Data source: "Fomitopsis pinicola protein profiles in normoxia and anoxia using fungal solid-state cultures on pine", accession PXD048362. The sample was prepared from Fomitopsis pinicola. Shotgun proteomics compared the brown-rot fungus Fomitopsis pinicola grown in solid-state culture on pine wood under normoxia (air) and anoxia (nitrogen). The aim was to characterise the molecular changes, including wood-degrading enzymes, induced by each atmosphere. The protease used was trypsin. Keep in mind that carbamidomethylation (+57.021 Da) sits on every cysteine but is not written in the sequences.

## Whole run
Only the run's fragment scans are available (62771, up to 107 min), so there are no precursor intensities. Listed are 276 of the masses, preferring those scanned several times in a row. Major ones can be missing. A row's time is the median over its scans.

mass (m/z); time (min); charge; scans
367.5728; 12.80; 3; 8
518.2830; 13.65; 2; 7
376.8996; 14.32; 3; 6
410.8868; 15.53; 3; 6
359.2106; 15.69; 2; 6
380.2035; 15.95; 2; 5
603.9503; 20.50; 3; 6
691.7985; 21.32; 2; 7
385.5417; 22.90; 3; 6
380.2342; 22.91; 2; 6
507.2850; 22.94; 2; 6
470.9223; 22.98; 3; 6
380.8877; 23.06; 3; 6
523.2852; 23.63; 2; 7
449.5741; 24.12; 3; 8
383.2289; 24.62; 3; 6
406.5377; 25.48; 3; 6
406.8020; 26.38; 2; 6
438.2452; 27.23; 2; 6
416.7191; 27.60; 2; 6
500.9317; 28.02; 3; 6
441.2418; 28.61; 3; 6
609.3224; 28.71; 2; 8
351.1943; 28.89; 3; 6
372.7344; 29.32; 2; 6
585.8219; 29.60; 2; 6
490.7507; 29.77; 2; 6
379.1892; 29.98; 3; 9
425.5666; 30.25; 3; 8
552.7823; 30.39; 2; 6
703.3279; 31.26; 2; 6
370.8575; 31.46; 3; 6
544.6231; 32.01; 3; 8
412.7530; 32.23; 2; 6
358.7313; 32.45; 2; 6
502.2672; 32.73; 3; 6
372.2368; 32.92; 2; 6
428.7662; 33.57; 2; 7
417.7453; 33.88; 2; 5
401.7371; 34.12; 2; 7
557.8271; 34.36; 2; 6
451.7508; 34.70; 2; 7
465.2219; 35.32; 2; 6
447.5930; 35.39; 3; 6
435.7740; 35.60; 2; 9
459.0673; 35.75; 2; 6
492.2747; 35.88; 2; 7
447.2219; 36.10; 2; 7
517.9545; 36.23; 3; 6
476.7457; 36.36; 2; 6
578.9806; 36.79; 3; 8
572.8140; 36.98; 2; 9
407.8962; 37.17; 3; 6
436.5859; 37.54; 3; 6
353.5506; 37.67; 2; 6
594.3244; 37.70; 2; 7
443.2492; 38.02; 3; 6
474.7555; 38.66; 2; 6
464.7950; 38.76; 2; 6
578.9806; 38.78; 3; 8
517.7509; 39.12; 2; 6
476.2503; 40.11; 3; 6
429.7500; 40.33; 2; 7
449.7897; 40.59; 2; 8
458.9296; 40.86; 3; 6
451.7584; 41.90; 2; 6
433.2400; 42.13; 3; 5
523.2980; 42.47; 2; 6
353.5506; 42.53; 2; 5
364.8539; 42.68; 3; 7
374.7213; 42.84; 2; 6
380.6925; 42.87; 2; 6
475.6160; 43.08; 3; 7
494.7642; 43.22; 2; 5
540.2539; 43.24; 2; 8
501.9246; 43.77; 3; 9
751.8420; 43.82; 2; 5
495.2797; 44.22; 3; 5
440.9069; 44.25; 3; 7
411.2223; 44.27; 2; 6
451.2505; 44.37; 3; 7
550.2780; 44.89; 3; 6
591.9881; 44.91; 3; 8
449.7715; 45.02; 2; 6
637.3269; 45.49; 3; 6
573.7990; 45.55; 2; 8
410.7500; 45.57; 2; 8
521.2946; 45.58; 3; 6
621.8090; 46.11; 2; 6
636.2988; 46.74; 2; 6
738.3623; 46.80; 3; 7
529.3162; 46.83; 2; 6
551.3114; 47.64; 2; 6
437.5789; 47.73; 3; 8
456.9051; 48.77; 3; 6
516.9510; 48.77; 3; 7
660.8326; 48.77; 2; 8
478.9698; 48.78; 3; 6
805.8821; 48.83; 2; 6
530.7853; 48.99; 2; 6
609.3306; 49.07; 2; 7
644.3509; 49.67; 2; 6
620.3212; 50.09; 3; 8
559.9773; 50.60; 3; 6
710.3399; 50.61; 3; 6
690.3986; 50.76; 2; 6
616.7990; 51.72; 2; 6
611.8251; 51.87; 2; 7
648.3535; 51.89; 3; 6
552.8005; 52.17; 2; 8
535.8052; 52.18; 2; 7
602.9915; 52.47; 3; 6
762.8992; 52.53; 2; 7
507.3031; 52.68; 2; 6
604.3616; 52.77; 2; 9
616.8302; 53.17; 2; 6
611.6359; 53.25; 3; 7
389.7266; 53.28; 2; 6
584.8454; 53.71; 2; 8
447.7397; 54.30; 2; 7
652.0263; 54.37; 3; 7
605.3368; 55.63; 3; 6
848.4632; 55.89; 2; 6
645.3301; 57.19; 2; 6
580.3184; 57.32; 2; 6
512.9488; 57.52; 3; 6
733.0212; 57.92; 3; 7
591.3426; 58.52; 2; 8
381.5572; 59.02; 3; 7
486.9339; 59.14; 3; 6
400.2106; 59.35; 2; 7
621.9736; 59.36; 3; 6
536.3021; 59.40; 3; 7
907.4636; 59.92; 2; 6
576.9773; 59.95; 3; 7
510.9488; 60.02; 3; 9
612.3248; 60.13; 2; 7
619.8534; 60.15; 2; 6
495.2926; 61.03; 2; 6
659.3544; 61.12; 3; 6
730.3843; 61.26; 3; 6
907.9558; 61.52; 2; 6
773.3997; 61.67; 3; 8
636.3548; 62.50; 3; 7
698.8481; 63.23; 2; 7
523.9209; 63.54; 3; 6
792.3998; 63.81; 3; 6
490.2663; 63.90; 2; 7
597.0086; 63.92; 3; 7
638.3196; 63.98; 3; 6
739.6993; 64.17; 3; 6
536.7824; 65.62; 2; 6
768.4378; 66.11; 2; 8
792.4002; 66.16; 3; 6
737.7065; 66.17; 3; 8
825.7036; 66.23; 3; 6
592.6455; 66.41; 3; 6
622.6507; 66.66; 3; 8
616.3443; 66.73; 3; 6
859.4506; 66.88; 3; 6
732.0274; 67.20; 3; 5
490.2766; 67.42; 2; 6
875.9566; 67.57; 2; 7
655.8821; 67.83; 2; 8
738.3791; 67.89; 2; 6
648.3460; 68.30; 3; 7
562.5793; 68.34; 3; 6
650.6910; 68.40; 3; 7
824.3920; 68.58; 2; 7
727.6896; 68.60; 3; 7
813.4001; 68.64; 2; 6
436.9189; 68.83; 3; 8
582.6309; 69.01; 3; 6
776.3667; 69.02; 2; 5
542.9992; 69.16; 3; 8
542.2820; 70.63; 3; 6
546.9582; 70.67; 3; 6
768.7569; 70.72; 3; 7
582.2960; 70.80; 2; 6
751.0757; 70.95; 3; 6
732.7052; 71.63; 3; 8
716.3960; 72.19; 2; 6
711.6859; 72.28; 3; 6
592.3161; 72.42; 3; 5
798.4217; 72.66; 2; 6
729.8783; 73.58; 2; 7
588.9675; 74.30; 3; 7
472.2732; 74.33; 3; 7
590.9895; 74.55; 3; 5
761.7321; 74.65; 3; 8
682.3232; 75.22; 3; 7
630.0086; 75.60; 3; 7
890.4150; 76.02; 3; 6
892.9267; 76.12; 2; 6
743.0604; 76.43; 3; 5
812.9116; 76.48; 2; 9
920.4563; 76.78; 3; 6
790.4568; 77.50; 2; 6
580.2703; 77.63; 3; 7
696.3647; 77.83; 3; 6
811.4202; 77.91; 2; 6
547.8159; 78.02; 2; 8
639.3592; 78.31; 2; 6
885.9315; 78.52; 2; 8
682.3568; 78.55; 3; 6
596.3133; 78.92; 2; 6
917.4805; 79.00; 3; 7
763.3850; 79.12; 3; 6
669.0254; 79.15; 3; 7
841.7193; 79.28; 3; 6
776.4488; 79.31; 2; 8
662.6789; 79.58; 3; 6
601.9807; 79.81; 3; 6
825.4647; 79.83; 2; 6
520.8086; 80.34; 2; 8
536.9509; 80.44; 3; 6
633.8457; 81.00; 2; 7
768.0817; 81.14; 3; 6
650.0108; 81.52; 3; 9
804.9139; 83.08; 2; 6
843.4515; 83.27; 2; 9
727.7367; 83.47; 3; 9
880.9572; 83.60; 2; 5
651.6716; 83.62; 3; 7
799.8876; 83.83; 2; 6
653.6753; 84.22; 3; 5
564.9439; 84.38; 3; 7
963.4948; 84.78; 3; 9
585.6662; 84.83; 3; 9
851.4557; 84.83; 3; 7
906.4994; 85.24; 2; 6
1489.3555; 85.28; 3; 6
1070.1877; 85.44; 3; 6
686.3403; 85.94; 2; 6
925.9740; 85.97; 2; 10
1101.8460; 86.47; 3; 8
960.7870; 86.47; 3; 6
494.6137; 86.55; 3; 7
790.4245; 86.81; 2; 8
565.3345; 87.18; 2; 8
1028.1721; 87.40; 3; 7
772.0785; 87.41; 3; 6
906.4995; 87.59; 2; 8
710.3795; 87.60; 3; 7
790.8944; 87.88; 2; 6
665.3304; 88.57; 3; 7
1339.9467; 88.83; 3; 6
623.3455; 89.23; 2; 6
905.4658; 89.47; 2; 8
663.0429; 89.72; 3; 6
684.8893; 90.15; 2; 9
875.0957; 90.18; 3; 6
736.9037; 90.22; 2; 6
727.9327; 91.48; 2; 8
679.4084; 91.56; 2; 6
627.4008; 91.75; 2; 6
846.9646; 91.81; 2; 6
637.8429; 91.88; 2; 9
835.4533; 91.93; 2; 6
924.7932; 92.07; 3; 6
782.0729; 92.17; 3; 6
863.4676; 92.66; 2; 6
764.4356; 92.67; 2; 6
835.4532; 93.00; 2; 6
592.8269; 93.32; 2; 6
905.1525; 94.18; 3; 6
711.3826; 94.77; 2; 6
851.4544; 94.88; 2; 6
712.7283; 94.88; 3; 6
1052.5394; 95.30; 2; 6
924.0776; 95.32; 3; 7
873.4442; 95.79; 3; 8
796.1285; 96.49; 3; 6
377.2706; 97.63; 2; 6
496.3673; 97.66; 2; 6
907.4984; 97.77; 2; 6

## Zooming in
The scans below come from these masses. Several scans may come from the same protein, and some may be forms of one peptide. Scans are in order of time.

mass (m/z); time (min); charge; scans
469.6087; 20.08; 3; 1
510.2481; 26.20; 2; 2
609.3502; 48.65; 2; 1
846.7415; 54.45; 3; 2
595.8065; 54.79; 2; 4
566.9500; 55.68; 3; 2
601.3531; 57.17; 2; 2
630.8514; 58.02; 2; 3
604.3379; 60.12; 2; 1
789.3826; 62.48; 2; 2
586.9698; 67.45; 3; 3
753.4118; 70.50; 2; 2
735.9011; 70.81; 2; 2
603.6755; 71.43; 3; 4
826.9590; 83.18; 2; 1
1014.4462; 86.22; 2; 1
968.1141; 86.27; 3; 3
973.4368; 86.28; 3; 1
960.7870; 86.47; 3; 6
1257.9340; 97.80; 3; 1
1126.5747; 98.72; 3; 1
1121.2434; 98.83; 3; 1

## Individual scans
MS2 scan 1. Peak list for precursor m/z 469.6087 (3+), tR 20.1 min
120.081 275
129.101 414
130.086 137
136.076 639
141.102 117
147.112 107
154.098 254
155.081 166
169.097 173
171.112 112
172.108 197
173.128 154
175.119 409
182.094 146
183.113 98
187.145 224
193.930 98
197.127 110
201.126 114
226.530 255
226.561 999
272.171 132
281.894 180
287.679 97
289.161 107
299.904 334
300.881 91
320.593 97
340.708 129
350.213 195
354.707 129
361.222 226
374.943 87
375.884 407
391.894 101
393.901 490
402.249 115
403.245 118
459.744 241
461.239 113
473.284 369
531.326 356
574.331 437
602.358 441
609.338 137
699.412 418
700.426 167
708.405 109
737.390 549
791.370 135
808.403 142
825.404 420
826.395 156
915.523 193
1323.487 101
What each peak is: 175.119: y1+ +R, 361.222: y3+ +SV, 531.326: y5+ +AV, 602.358: y6+ +A, 699.412: y7+ +P, 350.213: y7++, 609.338: b5+, 708.405: b6+ +V, 354.707: b6++, 172.108: y3-H2O++, 197.127: b2-H2O+, 187.145: a2+
Candidates: {"TLKHEVPAAVSVR": "99%"}
From: Uncharacterized protein (FOMPIDRAFT_12284, S8FW67, Fomitopsis schrenkii)

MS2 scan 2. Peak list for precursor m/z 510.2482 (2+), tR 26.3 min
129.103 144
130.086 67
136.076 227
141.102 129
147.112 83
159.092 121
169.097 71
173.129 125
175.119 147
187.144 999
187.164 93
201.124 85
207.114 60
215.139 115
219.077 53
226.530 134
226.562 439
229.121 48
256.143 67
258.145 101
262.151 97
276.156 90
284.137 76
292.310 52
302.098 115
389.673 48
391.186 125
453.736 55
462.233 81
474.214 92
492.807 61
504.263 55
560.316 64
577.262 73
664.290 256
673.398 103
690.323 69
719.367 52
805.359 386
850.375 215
What each peak is: 147.112: y1+ +K, 276.156: y2+ +E, 391.186: y3+ +D, 504.263: y4+ +I, 690.323: y6+ +AD, 805.359: y7+ +D, 215.139: b2+ +TL, 129.103: y1-H2O+, 130.086: y1-NH3+, 258.145: y2-H2O+, 187.144: a2+, 302.098: internal DAD
Candidates: {"TLDADIDEK": "99%"}
From: Ubiquitin-activating enzyme E1 1 (FOMPIDRAFT_1022284, S8EFE0, Fomitopsis schrenkii)

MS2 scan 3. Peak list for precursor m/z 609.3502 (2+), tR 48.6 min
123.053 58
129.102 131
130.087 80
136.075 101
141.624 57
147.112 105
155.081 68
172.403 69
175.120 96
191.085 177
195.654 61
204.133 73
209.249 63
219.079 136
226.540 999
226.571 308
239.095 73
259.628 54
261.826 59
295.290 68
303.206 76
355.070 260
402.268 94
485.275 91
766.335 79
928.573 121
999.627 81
What each peak is: 147.112: y1+ +K, 303.206: y3+ +GV, 402.268: y4+ +V, 928.573: y9+, 999.627: y10+ +A, 219.079: b2+ +M[+15.9949]A, 129.102: y1-H2O+, 130.087: y1-NH3+, 155.081: b2-CH4SO+, 191.085: a2+
Candidates: {"M[+15.9949]AASNVLIVGVK": "90%"}
From: Ubiquitin-activating enzyme E1 1 (FOMPIDRAFT_1022284, S8EFE0, Fomitopsis schrenkii)

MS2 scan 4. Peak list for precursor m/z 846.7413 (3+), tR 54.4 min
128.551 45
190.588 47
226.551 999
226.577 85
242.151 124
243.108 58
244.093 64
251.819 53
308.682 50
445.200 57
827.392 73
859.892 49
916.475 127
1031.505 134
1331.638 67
What each peak is: 916.475: y9+, 1031.505: y10+ +D, 242.151: b2+ +IQ, 827.392: b7+, 243.108: internal GQG, 244.093: internal GAD
Candidates: {"IQVNENEPVGQGGGGADGGDANELLK": "60%"}
From: Ubiquitin-activating enzyme E1 1 (FOMPIDRAFT_1022284, S8EFE0, Fomitopsis schrenkii), if the peptide is right

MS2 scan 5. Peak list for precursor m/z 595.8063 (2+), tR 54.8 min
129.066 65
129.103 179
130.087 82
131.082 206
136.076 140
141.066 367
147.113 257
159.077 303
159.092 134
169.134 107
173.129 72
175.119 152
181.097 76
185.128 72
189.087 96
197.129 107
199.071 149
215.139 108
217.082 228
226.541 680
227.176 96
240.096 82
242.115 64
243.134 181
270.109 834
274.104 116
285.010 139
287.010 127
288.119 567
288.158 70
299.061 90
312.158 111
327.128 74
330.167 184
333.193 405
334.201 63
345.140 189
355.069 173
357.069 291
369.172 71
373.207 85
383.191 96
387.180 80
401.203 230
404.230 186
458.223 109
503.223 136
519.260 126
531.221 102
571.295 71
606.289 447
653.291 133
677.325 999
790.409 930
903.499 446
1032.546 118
What each peak is: none made
Candidates: none found

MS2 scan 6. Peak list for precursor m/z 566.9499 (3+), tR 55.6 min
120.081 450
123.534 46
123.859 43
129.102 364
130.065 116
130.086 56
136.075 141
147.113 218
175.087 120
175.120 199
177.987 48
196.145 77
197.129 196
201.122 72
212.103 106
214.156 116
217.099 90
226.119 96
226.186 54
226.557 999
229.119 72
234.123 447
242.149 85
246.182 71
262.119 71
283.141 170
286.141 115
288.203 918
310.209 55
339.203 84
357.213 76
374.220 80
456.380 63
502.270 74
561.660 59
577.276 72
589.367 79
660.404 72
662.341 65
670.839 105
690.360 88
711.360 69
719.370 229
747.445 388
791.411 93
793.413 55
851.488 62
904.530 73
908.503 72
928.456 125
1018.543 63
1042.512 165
What each peak is: 175.120: y1+ +R, 577.276: y4+ +EWS, 690.360: y5+ +I, 791.411: y6+ +T, 1042.512: y8+ +NH, 670.839: y11++ +NAI, 719.370: y12++ +P, 262.119: b2+ +NF, 234.123: a2+, 283.141: internal PNA, 120.081: F immonium
Candidates: {"NFPNAINHTIEWSR": "99%"}
From: Ubiquitin-activating enzyme E1 1 (FOMPIDRAFT_1022284, S8EFE0, Fomitopsis schrenkii)

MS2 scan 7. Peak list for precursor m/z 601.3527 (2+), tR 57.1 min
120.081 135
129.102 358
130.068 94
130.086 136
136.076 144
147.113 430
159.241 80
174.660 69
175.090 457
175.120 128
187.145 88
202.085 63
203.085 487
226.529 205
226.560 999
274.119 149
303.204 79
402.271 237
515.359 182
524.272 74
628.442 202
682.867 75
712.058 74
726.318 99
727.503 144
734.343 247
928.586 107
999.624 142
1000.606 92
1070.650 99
Relative to scan 3, this peptide measures about 15.99 Da lighter. Shared peaks include scan 3's y1+, y3+, y4+, y9+ and y10+. Moved by the same mass: scan 3's b2+ to 203.085.
What each peak is: 147.113: y1+ +K, 303.204: y3+ +GV, 402.271: y4+ +V, 515.359: y5+ +I, 628.442: y6+ +L, 727.503: y7+ +V, 928.586: y9+ +SN, 999.624: y10+ +A, 1070.650: y11+ +A, 203.085: b2+ +MA, 274.119: b3+ +A, 129.102: y1-H2O+, 130.086: y1-NH3+, 175.090: a2+
Candidates: {"MAASNVLIVGVK": "99%"}
From: Ubiquitin-activating enzyme E1 1 (FOMPIDRAFT_1022284, S8EFE0, Fomitopsis schrenkii)

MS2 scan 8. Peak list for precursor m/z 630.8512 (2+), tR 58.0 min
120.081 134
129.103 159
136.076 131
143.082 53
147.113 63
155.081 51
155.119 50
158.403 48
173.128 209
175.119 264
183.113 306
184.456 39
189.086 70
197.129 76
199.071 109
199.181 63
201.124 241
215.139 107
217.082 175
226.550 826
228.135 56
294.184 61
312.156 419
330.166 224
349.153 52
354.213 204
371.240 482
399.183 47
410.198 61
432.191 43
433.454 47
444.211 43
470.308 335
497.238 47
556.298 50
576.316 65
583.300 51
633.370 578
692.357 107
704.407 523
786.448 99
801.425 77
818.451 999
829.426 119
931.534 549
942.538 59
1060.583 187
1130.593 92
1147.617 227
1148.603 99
What each peak is: 175.119: y1+ +R, 371.240: y3+ +PV, 470.308: y4+ +V, 633.370: y5+ +Y, 704.407: y6+ +A, 818.451: y7+ +N, 931.534: y8+ +L, 1060.583: y9+ +E, 1147.617: y10+ +S, 201.124: b2+ +LS, 330.166: b3+ +E, 354.213: y3-NH3+, 801.425: y7-NH3+, 1130.593: y10-NH3+, 183.113: b2-H2O+, 312.156: b3-H2O+, 173.128: a2+, 189.086: internal SE-CO, 197.129: internal VP, 199.071: internal SE-H2O, 217.082: internal SE, 228.135: internal LN, 349.153: internal NAY, 444.211: internal SELN, 136.076: Y immonium
Candidates: {"LSELNAYVPVR": "99%"}
From: Ubiquitin-activating enzyme E1 1 (FOMPIDRAFT_1022284, S8EFE0, Fomitopsis schrenkii)

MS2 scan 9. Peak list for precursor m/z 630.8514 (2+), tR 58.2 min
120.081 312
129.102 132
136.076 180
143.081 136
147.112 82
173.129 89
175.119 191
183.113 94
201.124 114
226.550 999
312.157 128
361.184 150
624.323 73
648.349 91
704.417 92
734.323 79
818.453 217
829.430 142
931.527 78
Same precursor as scan 8 and at about the same time. The peaks in common include that scan's b2+, y1+, y6+, y7+ and y8+.
What each peak is: 175.119: y1+ +R, 704.417: y6+, 818.453: y7+ +N, 931.527: y8+ +L, 201.124: b2+ +LS, 183.113: b2-H2O+, 312.157: b3-H2O+, 173.129: a2+, 136.076: Y immonium
Candidates: {"LSELNAYVPVR": "99%"}
From: Ubiquitin-activating enzyme E1 1 (FOMPIDRAFT_1022284, S8EFE0, Fomitopsis schrenkii)

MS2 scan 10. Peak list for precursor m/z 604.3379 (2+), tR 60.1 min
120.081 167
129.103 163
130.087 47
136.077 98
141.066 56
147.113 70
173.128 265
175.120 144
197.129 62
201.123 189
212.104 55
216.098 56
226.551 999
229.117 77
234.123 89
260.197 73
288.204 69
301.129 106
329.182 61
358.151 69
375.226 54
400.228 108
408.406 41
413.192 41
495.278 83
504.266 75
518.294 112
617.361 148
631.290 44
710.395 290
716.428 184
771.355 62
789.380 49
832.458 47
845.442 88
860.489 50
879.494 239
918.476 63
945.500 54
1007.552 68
What each peak is: 175.120: y1+ +R, 288.204: y2+ +L, 518.294: y4+ +TE, 617.361: y5+ +V, 716.428: y6+ +V, 879.494: y7+ +Y, 1007.552: y8+ +Q, 201.123: b2+ +SL, 329.182: b3+ +Q, 495.278: y8-H2O++, 173.128: a2+, 136.077: Y immonium
Candidates: {"SLQYVVTELR": "99%"}
From: cellulase (FOMPIDRAFT_100175, S8EE09, Fomitopsis schrenkii)

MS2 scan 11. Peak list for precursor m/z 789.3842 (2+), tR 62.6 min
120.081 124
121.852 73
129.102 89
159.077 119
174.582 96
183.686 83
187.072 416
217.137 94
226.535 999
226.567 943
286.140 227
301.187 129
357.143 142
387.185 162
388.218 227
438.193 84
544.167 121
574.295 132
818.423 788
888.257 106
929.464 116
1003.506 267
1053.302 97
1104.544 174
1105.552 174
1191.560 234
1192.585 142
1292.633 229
What each peak is: 301.187: y3+ +GPK, 388.218: y4+ +S, 574.295: y5+ +W, 818.423: y7+ +PF, 1003.506: y9+ +GQ, 1104.544: y10+ +T, 1191.560: y11+ +S, 1292.633: y12+ +T, 187.072: b2+ +DA, 286.140: b3+ +V, 387.185: b4+ +T, 129.102: y1-H2O+, 929.464: y8-NH3+, 159.077: a2+, 120.081: F immonium, 1105.552: y10+ iso1
Candidates: {"DAVTSTGQPFWSGPK": "99%"}
From: Ubiquitin-activating enzyme E1 1 (FOMPIDRAFT_1022284, S8EFE0, Fomitopsis schrenkii)

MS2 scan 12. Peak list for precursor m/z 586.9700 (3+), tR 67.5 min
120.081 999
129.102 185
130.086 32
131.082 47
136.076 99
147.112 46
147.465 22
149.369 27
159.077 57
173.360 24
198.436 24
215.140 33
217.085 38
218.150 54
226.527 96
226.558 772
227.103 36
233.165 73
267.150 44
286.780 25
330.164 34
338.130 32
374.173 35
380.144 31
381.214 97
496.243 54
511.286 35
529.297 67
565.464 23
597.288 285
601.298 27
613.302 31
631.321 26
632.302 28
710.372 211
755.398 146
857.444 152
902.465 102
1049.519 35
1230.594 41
What each peak is: 147.112: y1+ +K, 218.150: y2+ +A, 381.214: y3+ +Y, 496.243: y4+ +D, 597.288: y5+ +T, 710.372: y6+ +I, 857.444: y7+ +F, 1230.594: y10+ +PEF, 159.077: b2+ +AS, 529.297: b5+ +LKE, 755.398: b7+ +PE, 902.465: b8+ +F, 1049.519: b9+ +F, 129.102: y1-H2O+, 130.086: y1-NH3+, 511.286: b5-H2O+, 131.082: a2+, 215.140: internal IT, 227.103: internal EP, 330.164: internal ITD, 374.173: internal PEF, 380.144: internal TDY, 120.081: F immonium, 136.076: Y immonium
Candidates: {"ASLKEPEFFITDYAK": "99%"}
From: Ubiquitin-activating enzyme E1 1 (FOMPIDRAFT_1022284, S8EFE0, Fomitopsis schrenkii)

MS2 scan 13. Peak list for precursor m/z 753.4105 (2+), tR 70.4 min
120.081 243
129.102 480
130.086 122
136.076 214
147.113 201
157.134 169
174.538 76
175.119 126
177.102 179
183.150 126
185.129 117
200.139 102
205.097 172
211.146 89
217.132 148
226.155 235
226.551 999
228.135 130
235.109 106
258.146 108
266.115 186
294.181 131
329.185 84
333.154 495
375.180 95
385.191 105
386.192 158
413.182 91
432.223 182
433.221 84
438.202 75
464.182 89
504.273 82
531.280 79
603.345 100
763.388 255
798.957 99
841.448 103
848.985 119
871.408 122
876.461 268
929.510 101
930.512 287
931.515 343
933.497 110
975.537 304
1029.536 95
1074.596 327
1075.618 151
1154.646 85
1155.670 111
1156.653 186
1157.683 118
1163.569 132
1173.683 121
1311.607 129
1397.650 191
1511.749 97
What each peak is: 147.113: y1+ +K, 603.345: y6+, 763.388: y7+ +C, 876.461: y8+ +L, 975.537: y9+ +V, 1074.596: y10+ +V, 1173.683: y11+ +V, 205.097: b2+ +GF, 333.154: b3+ +Q, 432.223: b4+ +V, 129.102: y1-H2O+, 130.086: y1-NH3+, 258.146: y2-NH3+, 1155.670: y11-H2O+, 1156.653: y11-NH3+, 177.102: a2+, 329.185: internal SLQ, 120.081: F immonium
Candidates: {"GFQVVVLCGASLQK": "99%"}
From: Ubiquitin-activating enzyme E1 1 (FOMPIDRAFT_1022284, S8EFE0, Fomitopsis schrenkii)

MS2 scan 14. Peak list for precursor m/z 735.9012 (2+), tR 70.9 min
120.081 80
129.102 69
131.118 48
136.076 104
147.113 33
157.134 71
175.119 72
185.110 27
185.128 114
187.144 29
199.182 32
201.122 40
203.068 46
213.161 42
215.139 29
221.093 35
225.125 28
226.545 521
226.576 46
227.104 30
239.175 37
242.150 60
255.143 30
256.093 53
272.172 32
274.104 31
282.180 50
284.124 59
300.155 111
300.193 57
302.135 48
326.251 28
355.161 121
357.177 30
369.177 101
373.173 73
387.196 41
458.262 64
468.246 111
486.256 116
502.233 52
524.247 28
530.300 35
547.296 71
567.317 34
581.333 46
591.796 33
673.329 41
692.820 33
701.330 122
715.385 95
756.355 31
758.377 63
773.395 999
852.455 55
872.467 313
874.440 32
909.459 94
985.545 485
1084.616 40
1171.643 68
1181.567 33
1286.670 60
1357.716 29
What each peak is: 175.119: y1+ +R, 272.172: y2+ +P, 547.296: y4+ +FQ, 773.395: y6+ +PE, 387.196: y6++, 872.467: y7+ +V, 985.545: y8+ +L, 1084.616: y9+ +V, 1171.643: y10+ +S, 1286.670: y11+ +D, 1357.716: y12+ +A, 185.128: b2+ +IA, 300.155: b3+ +D, 486.256: b5+ +SV, 255.143: y2-NH3+, 369.177: b4-H2O+, 468.246: b5-H2O+, 581.333: b6-H2O+, 157.134: a2+, 458.262: a5+, 203.068: internal DS, 213.161: internal VL, 227.104: internal PE, 256.093: internal ADS-H2O, 274.104: internal ADS, 282.180: internal SVL-H2O, 284.124: internal DSV-H2O, 300.193: internal SVL, 302.135: internal DSV, 373.173: internal ADSV, 502.233: internal PEFQ, 120.081: F immonium
Candidates: {"IADSVLVPEFQPR": "99%"}
From: Ubiquitin-activating enzyme E1 1 (FOMPIDRAFT_1022284, S8EFE0, Fomitopsis schrenkii)

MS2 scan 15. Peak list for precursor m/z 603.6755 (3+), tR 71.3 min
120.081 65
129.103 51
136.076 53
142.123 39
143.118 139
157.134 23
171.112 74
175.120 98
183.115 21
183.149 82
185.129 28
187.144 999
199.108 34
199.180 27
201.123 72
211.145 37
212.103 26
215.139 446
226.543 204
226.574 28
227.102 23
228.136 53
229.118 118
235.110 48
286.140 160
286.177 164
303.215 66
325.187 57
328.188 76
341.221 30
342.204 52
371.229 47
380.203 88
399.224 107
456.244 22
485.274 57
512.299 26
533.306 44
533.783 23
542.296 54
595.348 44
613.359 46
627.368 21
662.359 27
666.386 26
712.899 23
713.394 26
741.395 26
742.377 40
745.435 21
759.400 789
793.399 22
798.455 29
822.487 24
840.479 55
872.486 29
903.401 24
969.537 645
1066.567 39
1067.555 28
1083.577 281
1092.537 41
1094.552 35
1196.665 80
What each peak is: 175.120: y1+ +R, 303.215: y2+ +K, 533.306: y4+ +TE, 759.400: y6+ +PE, 380.203: y6++, 872.486: y7+ +L, 969.537: y8+ +P, 485.274: y8++, 1083.577: y9+ +N, 542.296: y9++, 1196.665: y10+ +L, 712.899: y12++ +DL, 215.139: b2+ +TL, 286.177: b3+ +A, 613.359: b6+ +VDL, 840.479: b8+ +LN, 741.395: y6-H2O+, 742.377: y6-NH3+, 1066.567: y9-NH3+, 533.783: y9-NH3++, 595.348: b6-H2O+, 187.144: a2+, 143.118: internal AV-CO, 157.134: internal LA-CO, 171.112: internal AV, 183.149: internal PL-CO, 185.129: internal LA, 199.108: internal PE-CO, 201.123: internal DL-CO, 211.145: internal PL, 212.103: internal NP, 227.102: internal PE, 228.136: internal LN, 229.118: internal DL, 286.140: internal AVD, 325.187: internal LNP, 328.188: internal VDL, 341.221: internal LLN, 342.204: internal DLL, 399.224: internal LAVD, 456.244: internal DLLN, 713.394: y12++ iso1
Candidates: {"TLAVDLLNPLPETEKR": "99%"}
From: 40S ribosomal protein S27 (FOMPIDRAFT_1164358, S8E2U8, Fomitopsis schrenkii)

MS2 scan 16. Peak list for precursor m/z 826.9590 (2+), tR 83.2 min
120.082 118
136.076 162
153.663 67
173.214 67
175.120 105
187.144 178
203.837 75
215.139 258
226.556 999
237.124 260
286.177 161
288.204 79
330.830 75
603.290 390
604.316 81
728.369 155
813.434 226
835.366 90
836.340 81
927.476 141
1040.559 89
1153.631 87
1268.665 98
Compared with scan 15, this peptide measures about 156.10 Da lighter. Shared peaks include that scan's b2+ and b3+. Moved by the same mass: that scan's y6+ to 603.290 (y5+ here), y8+ to 813.434 (y7+ here), y9+ to 927.476 (y8+ here), y10+ to 1040.559 (y9+ here).
What each peak is: 603.290: y5+, 813.434: y7+ +PL, 927.476: y8+ +N, 1040.559: y9+ +L, 1153.631: y10+ +L, 1268.665: y11+ +D, 215.139: b2+ +TL, 286.177: b3+ +A, 187.144: a2+
Candidates: {"TLAVDLLNPLPETEK": "99%"}
From: 40S ribosomal protein S27 (FOMPIDRAFT_1164358, S8E2U8, Fomitopsis schrenkii)

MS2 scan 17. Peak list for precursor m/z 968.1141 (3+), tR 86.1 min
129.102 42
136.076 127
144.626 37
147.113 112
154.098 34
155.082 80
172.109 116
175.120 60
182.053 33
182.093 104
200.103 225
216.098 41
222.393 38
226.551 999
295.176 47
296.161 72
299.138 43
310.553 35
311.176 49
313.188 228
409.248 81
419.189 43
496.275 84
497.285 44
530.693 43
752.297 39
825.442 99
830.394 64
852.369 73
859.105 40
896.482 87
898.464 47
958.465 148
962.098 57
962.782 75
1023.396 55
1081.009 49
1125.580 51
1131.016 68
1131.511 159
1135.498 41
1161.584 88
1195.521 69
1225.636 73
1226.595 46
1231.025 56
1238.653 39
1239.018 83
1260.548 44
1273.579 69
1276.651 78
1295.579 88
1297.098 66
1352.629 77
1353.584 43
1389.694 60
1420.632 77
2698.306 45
What each peak is: 147.113: y1+ +K, 409.248: y3+ +YV, 496.275: y4+ +S, 825.442: y7+ +SEL, 896.482: y8+ +A, 1225.636: y11+ +TDL, 1131.016: y21++, 1195.521: y22++ +E, 1239.018: y23++ +S, 1295.579: y24++ +L, 200.103: b2+ +QA, 313.188: b3+ +I, 129.102: y1-H2O+, 182.093: b2-H2O+, 295.176: b3-H2O+, 296.161: b3-NH3+, 172.109: a2+, 962.098: parent-H2O+++, 216.098: internal TGG, 136.076: Y immonium, 1131.511: y21++ iso1
Candidates: {"QAILSETGGGETTSCYTDLASELSYVK + a sodium ion in place of a proton (+21.982 Da) (site open)": "40%"}
From: cellulase (FOMPIDRAFT_100175, S8EE09, Fomitopsis schrenkii), if the peptide is right

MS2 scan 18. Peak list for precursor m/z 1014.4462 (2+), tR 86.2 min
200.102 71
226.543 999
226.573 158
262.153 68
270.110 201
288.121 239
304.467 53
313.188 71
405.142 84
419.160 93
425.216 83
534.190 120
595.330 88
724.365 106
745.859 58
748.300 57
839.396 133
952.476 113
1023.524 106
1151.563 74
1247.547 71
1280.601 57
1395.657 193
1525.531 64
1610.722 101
What each peak is: 262.153: y2+ +SR, 425.216: y3+ +Y, 595.330: y5+ +GL, 724.365: y6+ +E, 839.396: y7+ +D, 952.476: y8+ +I, 1023.524: y9+ +A, 1151.563: y10+ +Q, 1280.601: y11+ +E, 1395.657: y12+ +D, 288.121: b3+ +[+42.0106]-SSA, 419.160: b4+ +M, 534.190: b5+ +D, 748.300: b7+ +VD, 270.110: b3-H2O+, 200.102: internal QA, 313.188: internal QAI
Candidates: {"[+42.0106]-SSAMDVDEQAIDEGLYSR": "99%"}
From: Ubiquitin-activating enzyme E1 1 (FOMPIDRAFT_1022284, S8EFE0, Fomitopsis schrenkii)

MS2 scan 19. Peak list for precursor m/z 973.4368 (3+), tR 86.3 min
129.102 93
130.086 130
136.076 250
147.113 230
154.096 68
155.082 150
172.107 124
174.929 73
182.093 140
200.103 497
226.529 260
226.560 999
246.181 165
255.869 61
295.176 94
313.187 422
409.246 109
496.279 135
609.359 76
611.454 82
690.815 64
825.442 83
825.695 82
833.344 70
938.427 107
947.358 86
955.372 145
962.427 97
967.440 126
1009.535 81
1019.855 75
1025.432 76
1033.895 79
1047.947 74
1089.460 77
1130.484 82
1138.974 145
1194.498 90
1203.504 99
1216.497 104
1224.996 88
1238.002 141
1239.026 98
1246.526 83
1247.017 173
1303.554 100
What each peak is: 147.113: y1+ +K, 246.181: y2+ +V, 409.246: y3+ +Y, 496.279: y4+ +S, 609.359: y5+ +L, 825.442: y7+ +SE, 1138.974: y21++, 1203.504: y22++ +E, 1247.017: y23++ +S, 1303.554: y24++ +L, 200.103: b2+ +QA, 313.187: b3+ +I, 129.102: y1-H2O+, 130.086: y1-NH3+, 1194.498: y22-H2O++, 1238.002: y23-H2O++, 182.093: b2-H2O+, 295.176: b3-H2O+, 172.107: a2+, 967.440: parent-H2O+++, 136.076: Y immonium
Candidates: {"QAILSETGGGETTSCYTDLASELSYVK, carrying a calcium ion in place of two protons (+37.947 Da) at an undetermined site": "40%"}
From: cellulase (FOMPIDRAFT_100175, S8EE09, Fomitopsis schrenkii), if the peptide is right

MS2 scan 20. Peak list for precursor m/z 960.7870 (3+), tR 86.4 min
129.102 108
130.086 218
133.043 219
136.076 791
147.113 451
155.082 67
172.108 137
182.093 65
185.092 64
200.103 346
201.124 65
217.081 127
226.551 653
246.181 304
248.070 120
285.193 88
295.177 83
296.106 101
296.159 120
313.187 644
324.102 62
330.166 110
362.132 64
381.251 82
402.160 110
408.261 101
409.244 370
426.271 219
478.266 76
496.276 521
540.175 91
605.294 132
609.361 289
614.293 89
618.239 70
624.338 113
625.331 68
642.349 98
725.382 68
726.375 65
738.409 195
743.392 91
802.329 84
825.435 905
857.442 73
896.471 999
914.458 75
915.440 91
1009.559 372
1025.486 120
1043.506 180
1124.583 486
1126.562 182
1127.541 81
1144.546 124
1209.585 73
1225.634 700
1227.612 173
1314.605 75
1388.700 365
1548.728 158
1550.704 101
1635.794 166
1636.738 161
What each peak is: 147.113: y1+ +K, 246.181: y2+ +V, 409.244: y3+ +Y, 496.276: y4+ +S, 609.361: y5+ +L, 738.409: y6+ +E, 825.435: y7+ +S, 896.471: y8+ +A, 1009.559: y9+ +L, 1124.583: y10+ +D, 1225.634: y11+ +T, 1388.700: y12+ +Y, 1548.728: y13+ +C, 200.103: b2+ +QA, 313.187: b3+ +I, 426.271: b4+ +L, 642.349: b6+ +SE, 743.392: b7+ +T, 857.442: b9+ +GG, 914.458: b10+ +G, 1043.506: b11+ +E, 1144.546: b12+ +T, 129.102: y1-H2O+, 130.086: y1-NH3+, 478.266: y4-H2O+, 182.093: b2-H2O+, 295.177: b3-H2O+, 296.159: b3-NH3+, 408.261: b4-H2O+, 624.338: b6-H2O+, 725.382: b7-H2O+, 1025.486: b11-H2O+, 1314.605: b14-H2O+, 172.108: a2+, 285.193: a3+, 201.124: internal LS, 217.081: internal SE, 248.070: internal SC, 296.106: internal CY-CO, 324.102: internal CY, 330.166: internal LSE, 540.175: internal CYTD, 133.043: C(cam) immonium, 136.076: Y immonium
Candidates: {"QAILSETGGGETTSCYTDLASELSYVK": "99%"}
From: cellulase (FOMPIDRAFT_100175, S8EE09, Fomitopsis schrenkii)

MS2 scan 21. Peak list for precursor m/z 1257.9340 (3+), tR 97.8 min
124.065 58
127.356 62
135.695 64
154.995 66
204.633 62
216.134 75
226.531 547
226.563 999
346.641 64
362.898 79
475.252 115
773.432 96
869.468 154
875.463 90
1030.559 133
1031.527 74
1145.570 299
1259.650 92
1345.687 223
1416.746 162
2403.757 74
What each peak is: 475.252: y4+, 1030.559: y10+, 1145.570: y11+ +D, 1345.687: y13+ +SI, 1416.746: y14+ +A, 869.468: b8+
Candidates: {"ISSKQEPVGPDTENVYDSDFFASIDGVTNALDNVK": "60%"}
From: Ubiquitin-activating enzyme E1 1 (FOMPIDRAFT_1022284, S8EFE0, Fomitopsis schrenkii), if the peptide is right

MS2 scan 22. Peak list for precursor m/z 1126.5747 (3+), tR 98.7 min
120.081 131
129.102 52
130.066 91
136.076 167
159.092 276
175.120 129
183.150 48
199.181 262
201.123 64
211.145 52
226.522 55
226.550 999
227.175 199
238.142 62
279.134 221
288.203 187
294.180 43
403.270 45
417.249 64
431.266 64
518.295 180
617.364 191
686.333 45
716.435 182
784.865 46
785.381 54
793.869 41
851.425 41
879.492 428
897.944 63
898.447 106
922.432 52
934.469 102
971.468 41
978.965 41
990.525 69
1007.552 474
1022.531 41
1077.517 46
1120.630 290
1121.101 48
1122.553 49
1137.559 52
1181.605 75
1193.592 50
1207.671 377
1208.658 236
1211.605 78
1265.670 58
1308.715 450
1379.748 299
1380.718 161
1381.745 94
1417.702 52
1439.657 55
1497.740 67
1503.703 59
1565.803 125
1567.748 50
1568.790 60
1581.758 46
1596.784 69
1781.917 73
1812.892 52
Compared with scan 10, this peptide measures about 2170.04 Da heavier. Shared peaks include scan 10's y1+, y2+, y4+, y5+, y6+, y7+ and y8+.
What each peak is: 175.120: y1+ +R, 288.203: y2+ +L, 417.249: y3+ +E, 518.295: y4+ +T, 617.364: y5+ +V, 716.435: y6+ +V, 879.492: y7+ +Y, 1007.552: y8+ +Q, 1120.630: y9+ +L, 1207.671: y10+ +S, 1308.715: y11+ +T, 1379.748: y12+ +A, 1781.917: y15+ +SEW, 1417.702: y24++, 227.175: b2+ +II, 431.266: b4+ +FG, 934.469: b8+, 1497.740: b13+, 1596.784: b14+ +V, 1812.892: b16+ +SE, 990.525: y8-NH3+, 1567.748: y27-NH3++, 897.944: b16-H2O++, 898.447: b16-NH3++, 1077.517: b19-NH3++, 199.181: a2+, 403.270: a4+, 201.123: internal TV, 120.081: F immonium, 136.076: Y immonium, 159.092: W immonium
Candidates: {"IIFGLM[+15.9949]NEPHDLTVSEWATSLQYVVTELR": "99%"}
From: cellulase (FOMPIDRAFT_100175, S8EE09, Fomitopsis schrenkii)

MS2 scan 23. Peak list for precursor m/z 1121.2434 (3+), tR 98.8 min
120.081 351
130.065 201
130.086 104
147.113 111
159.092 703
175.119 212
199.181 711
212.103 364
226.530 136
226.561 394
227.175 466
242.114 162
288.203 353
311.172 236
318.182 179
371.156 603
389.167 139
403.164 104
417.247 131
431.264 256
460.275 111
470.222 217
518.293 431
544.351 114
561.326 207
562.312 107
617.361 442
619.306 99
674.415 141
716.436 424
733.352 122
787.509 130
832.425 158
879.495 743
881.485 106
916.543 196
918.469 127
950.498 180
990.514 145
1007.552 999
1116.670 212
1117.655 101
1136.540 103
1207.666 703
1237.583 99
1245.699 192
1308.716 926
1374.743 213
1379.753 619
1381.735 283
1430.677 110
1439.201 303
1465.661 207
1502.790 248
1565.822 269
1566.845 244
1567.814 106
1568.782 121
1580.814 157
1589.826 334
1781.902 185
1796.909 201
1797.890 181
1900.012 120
Compared with scan 22, the neutral mass is about 15.99 Da lighter. The peaks in common include that scan's y5+, y6+, y7+, y8+, y10+, y11+, y12+ and y15+. Shifted by that mass: that scan's b8+ to 918.469, b14+ to 1580.814.
What each peak is: 175.119: y1+ +R, 288.203: y2+ +L, 417.247: y3+ +E, 518.293: y4+ +T, 617.361: y5+ +V, 716.436: y6+ +V, 879.495: y7+ +Y, 1007.552: y8+ +Q, 1207.666: y10+ +SL, 1308.716: y11+ +T, 1379.753: y12+ +A, 1565.822: y13+ +W, 1781.902: y15+ +SE, 227.175: b2+ +II, 431.264: b4+ +FG, 544.351: b5+ +L, 918.469: b8+ +MNE, 1580.814: b14+, 990.514: y8-NH3+, 199.181: a2+, 318.182: internal IFG, 403.164: internal SEW, 120.081: F immonium, 159.092: W immonium
Candidates: {"IIFGLMNEPHDLTVSEWATSLQYVVTELR": "99%"}
From: cellulase (FOMPIDRAFT_100175, S8EE09, Fomitopsis schrenkii)

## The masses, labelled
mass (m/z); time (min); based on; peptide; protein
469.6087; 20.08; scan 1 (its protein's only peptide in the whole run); TLKHEVPAAVSVR; Uncharacterized protein (S8FW67) (rests on one peptide)
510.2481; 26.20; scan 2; TLDADIDEK; Ubiquitin-activating enzyme E1 1 (S8EFE0)
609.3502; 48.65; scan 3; M[+15.9949]AASNVLIVGVK; Ubiquitin-activating enzyme E1 1 (S8EFE0)
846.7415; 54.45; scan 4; IQVNENEPVGQGGGGADGGDANELLK (uncertain); Ubiquitin-activating enzyme E1 1 (S8EFE0), if the peptide is right
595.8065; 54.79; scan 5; not assigned; -
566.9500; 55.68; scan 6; NFPNAINHTIEWSR; Ubiquitin-activating enzyme E1 1 (S8EFE0)
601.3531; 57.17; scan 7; MAASNVLIVGVK; Ubiquitin-activating enzyme E1 1 (S8EFE0)
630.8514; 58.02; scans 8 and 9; LSELNAYVPVR; Ubiquitin-activating enzyme E1 1 (S8EFE0)
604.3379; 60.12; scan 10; SLQYVVTELR; cellulase (S8EE09)
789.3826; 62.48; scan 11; DAVTSTGQPFWSGPK; Ubiquitin-activating enzyme E1 1 (S8EFE0)
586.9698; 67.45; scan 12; ASLKEPEFFITDYAK; Ubiquitin-activating enzyme E1 1 (S8EFE0)
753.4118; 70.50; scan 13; GFQVVVLCGASLQK; Ubiquitin-activating enzyme E1 1 (S8EFE0)
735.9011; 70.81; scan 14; IADSVLVPEFQPR; Ubiquitin-activating enzyme E1 1 (S8EFE0)
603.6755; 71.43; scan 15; TLAVDLLNPLPETEKR; 40S ribosomal protein S27 (S8E2U8)
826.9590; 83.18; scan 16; TLAVDLLNPLPETEK; 40S ribosomal protein S27 (S8E2U8)
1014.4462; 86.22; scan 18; [+42.0106]-SSAMDVDEQAIDEGLYSR; Ubiquitin-activating enzyme E1 1 (S8EFE0)
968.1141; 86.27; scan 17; QAILSETGGGETTSCYTDLASELSYVK and a sodium ion in place of a proton (+21.982 Da), position not fixed by the fragments (only a guess); cellulase (S8EE09), if the peptide is right
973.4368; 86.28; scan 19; QAILSETGGGETTSCYTDLASELSYVK plus a calcium ion in place of two protons (+37.947 Da), site not determined (only a guess); cellulase (S8EE09), if the peptide is right
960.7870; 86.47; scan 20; QAILSETGGGETTSCYTDLASELSYVK; cellulase (S8EE09)
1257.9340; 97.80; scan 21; ISSKQEPVGPDTENVYDSDFFASIDGVTNALDNVK (uncertain); Ubiquitin-activating enzyme E1 1 (S8EFE0), if the peptide is right
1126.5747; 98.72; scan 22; IIFGLM[+15.9949]NEPHDLTVSEWATSLQYVVTELR; cellulase (S8EE09)
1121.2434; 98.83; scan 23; IIFGLMNEPHDLTVSEWATSLQYVVTELR; cellulase (S8EE09)

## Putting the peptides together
- Scans 2, 3, 6, 7, 8, 9, 11, 12, 13, 14 and 18: 9 peptides of Ubiquitin-activating enzyme E1 1 (FOMPIDRAFT_1022284, S8EFE0, Fomitopsis schrenkii). These scans cover residues 2-19, 32-43, 97-107, 124-137, 274-288, 330-338, 593-606, 688-702 and 746-758 of its 1008 residues. Scans 4 and 21 may belong here too.
- Scans 10, 20, 22 and 23: 3 peptides of cellulase (FOMPIDRAFT_100175, S8EE09, Fomitopsis schrenkii). These scans cover residues 152-180 and 263-289 of its 335 residues. Scans 17 and 19 may belong here too.
- Scans 15 and 16: 2 peptides of 40S ribosomal protein S27 (FOMPIDRAFT_1164358, S8E2U8, Fomitopsis schrenkii). These scans cover residues 2-17 of its 83 residues.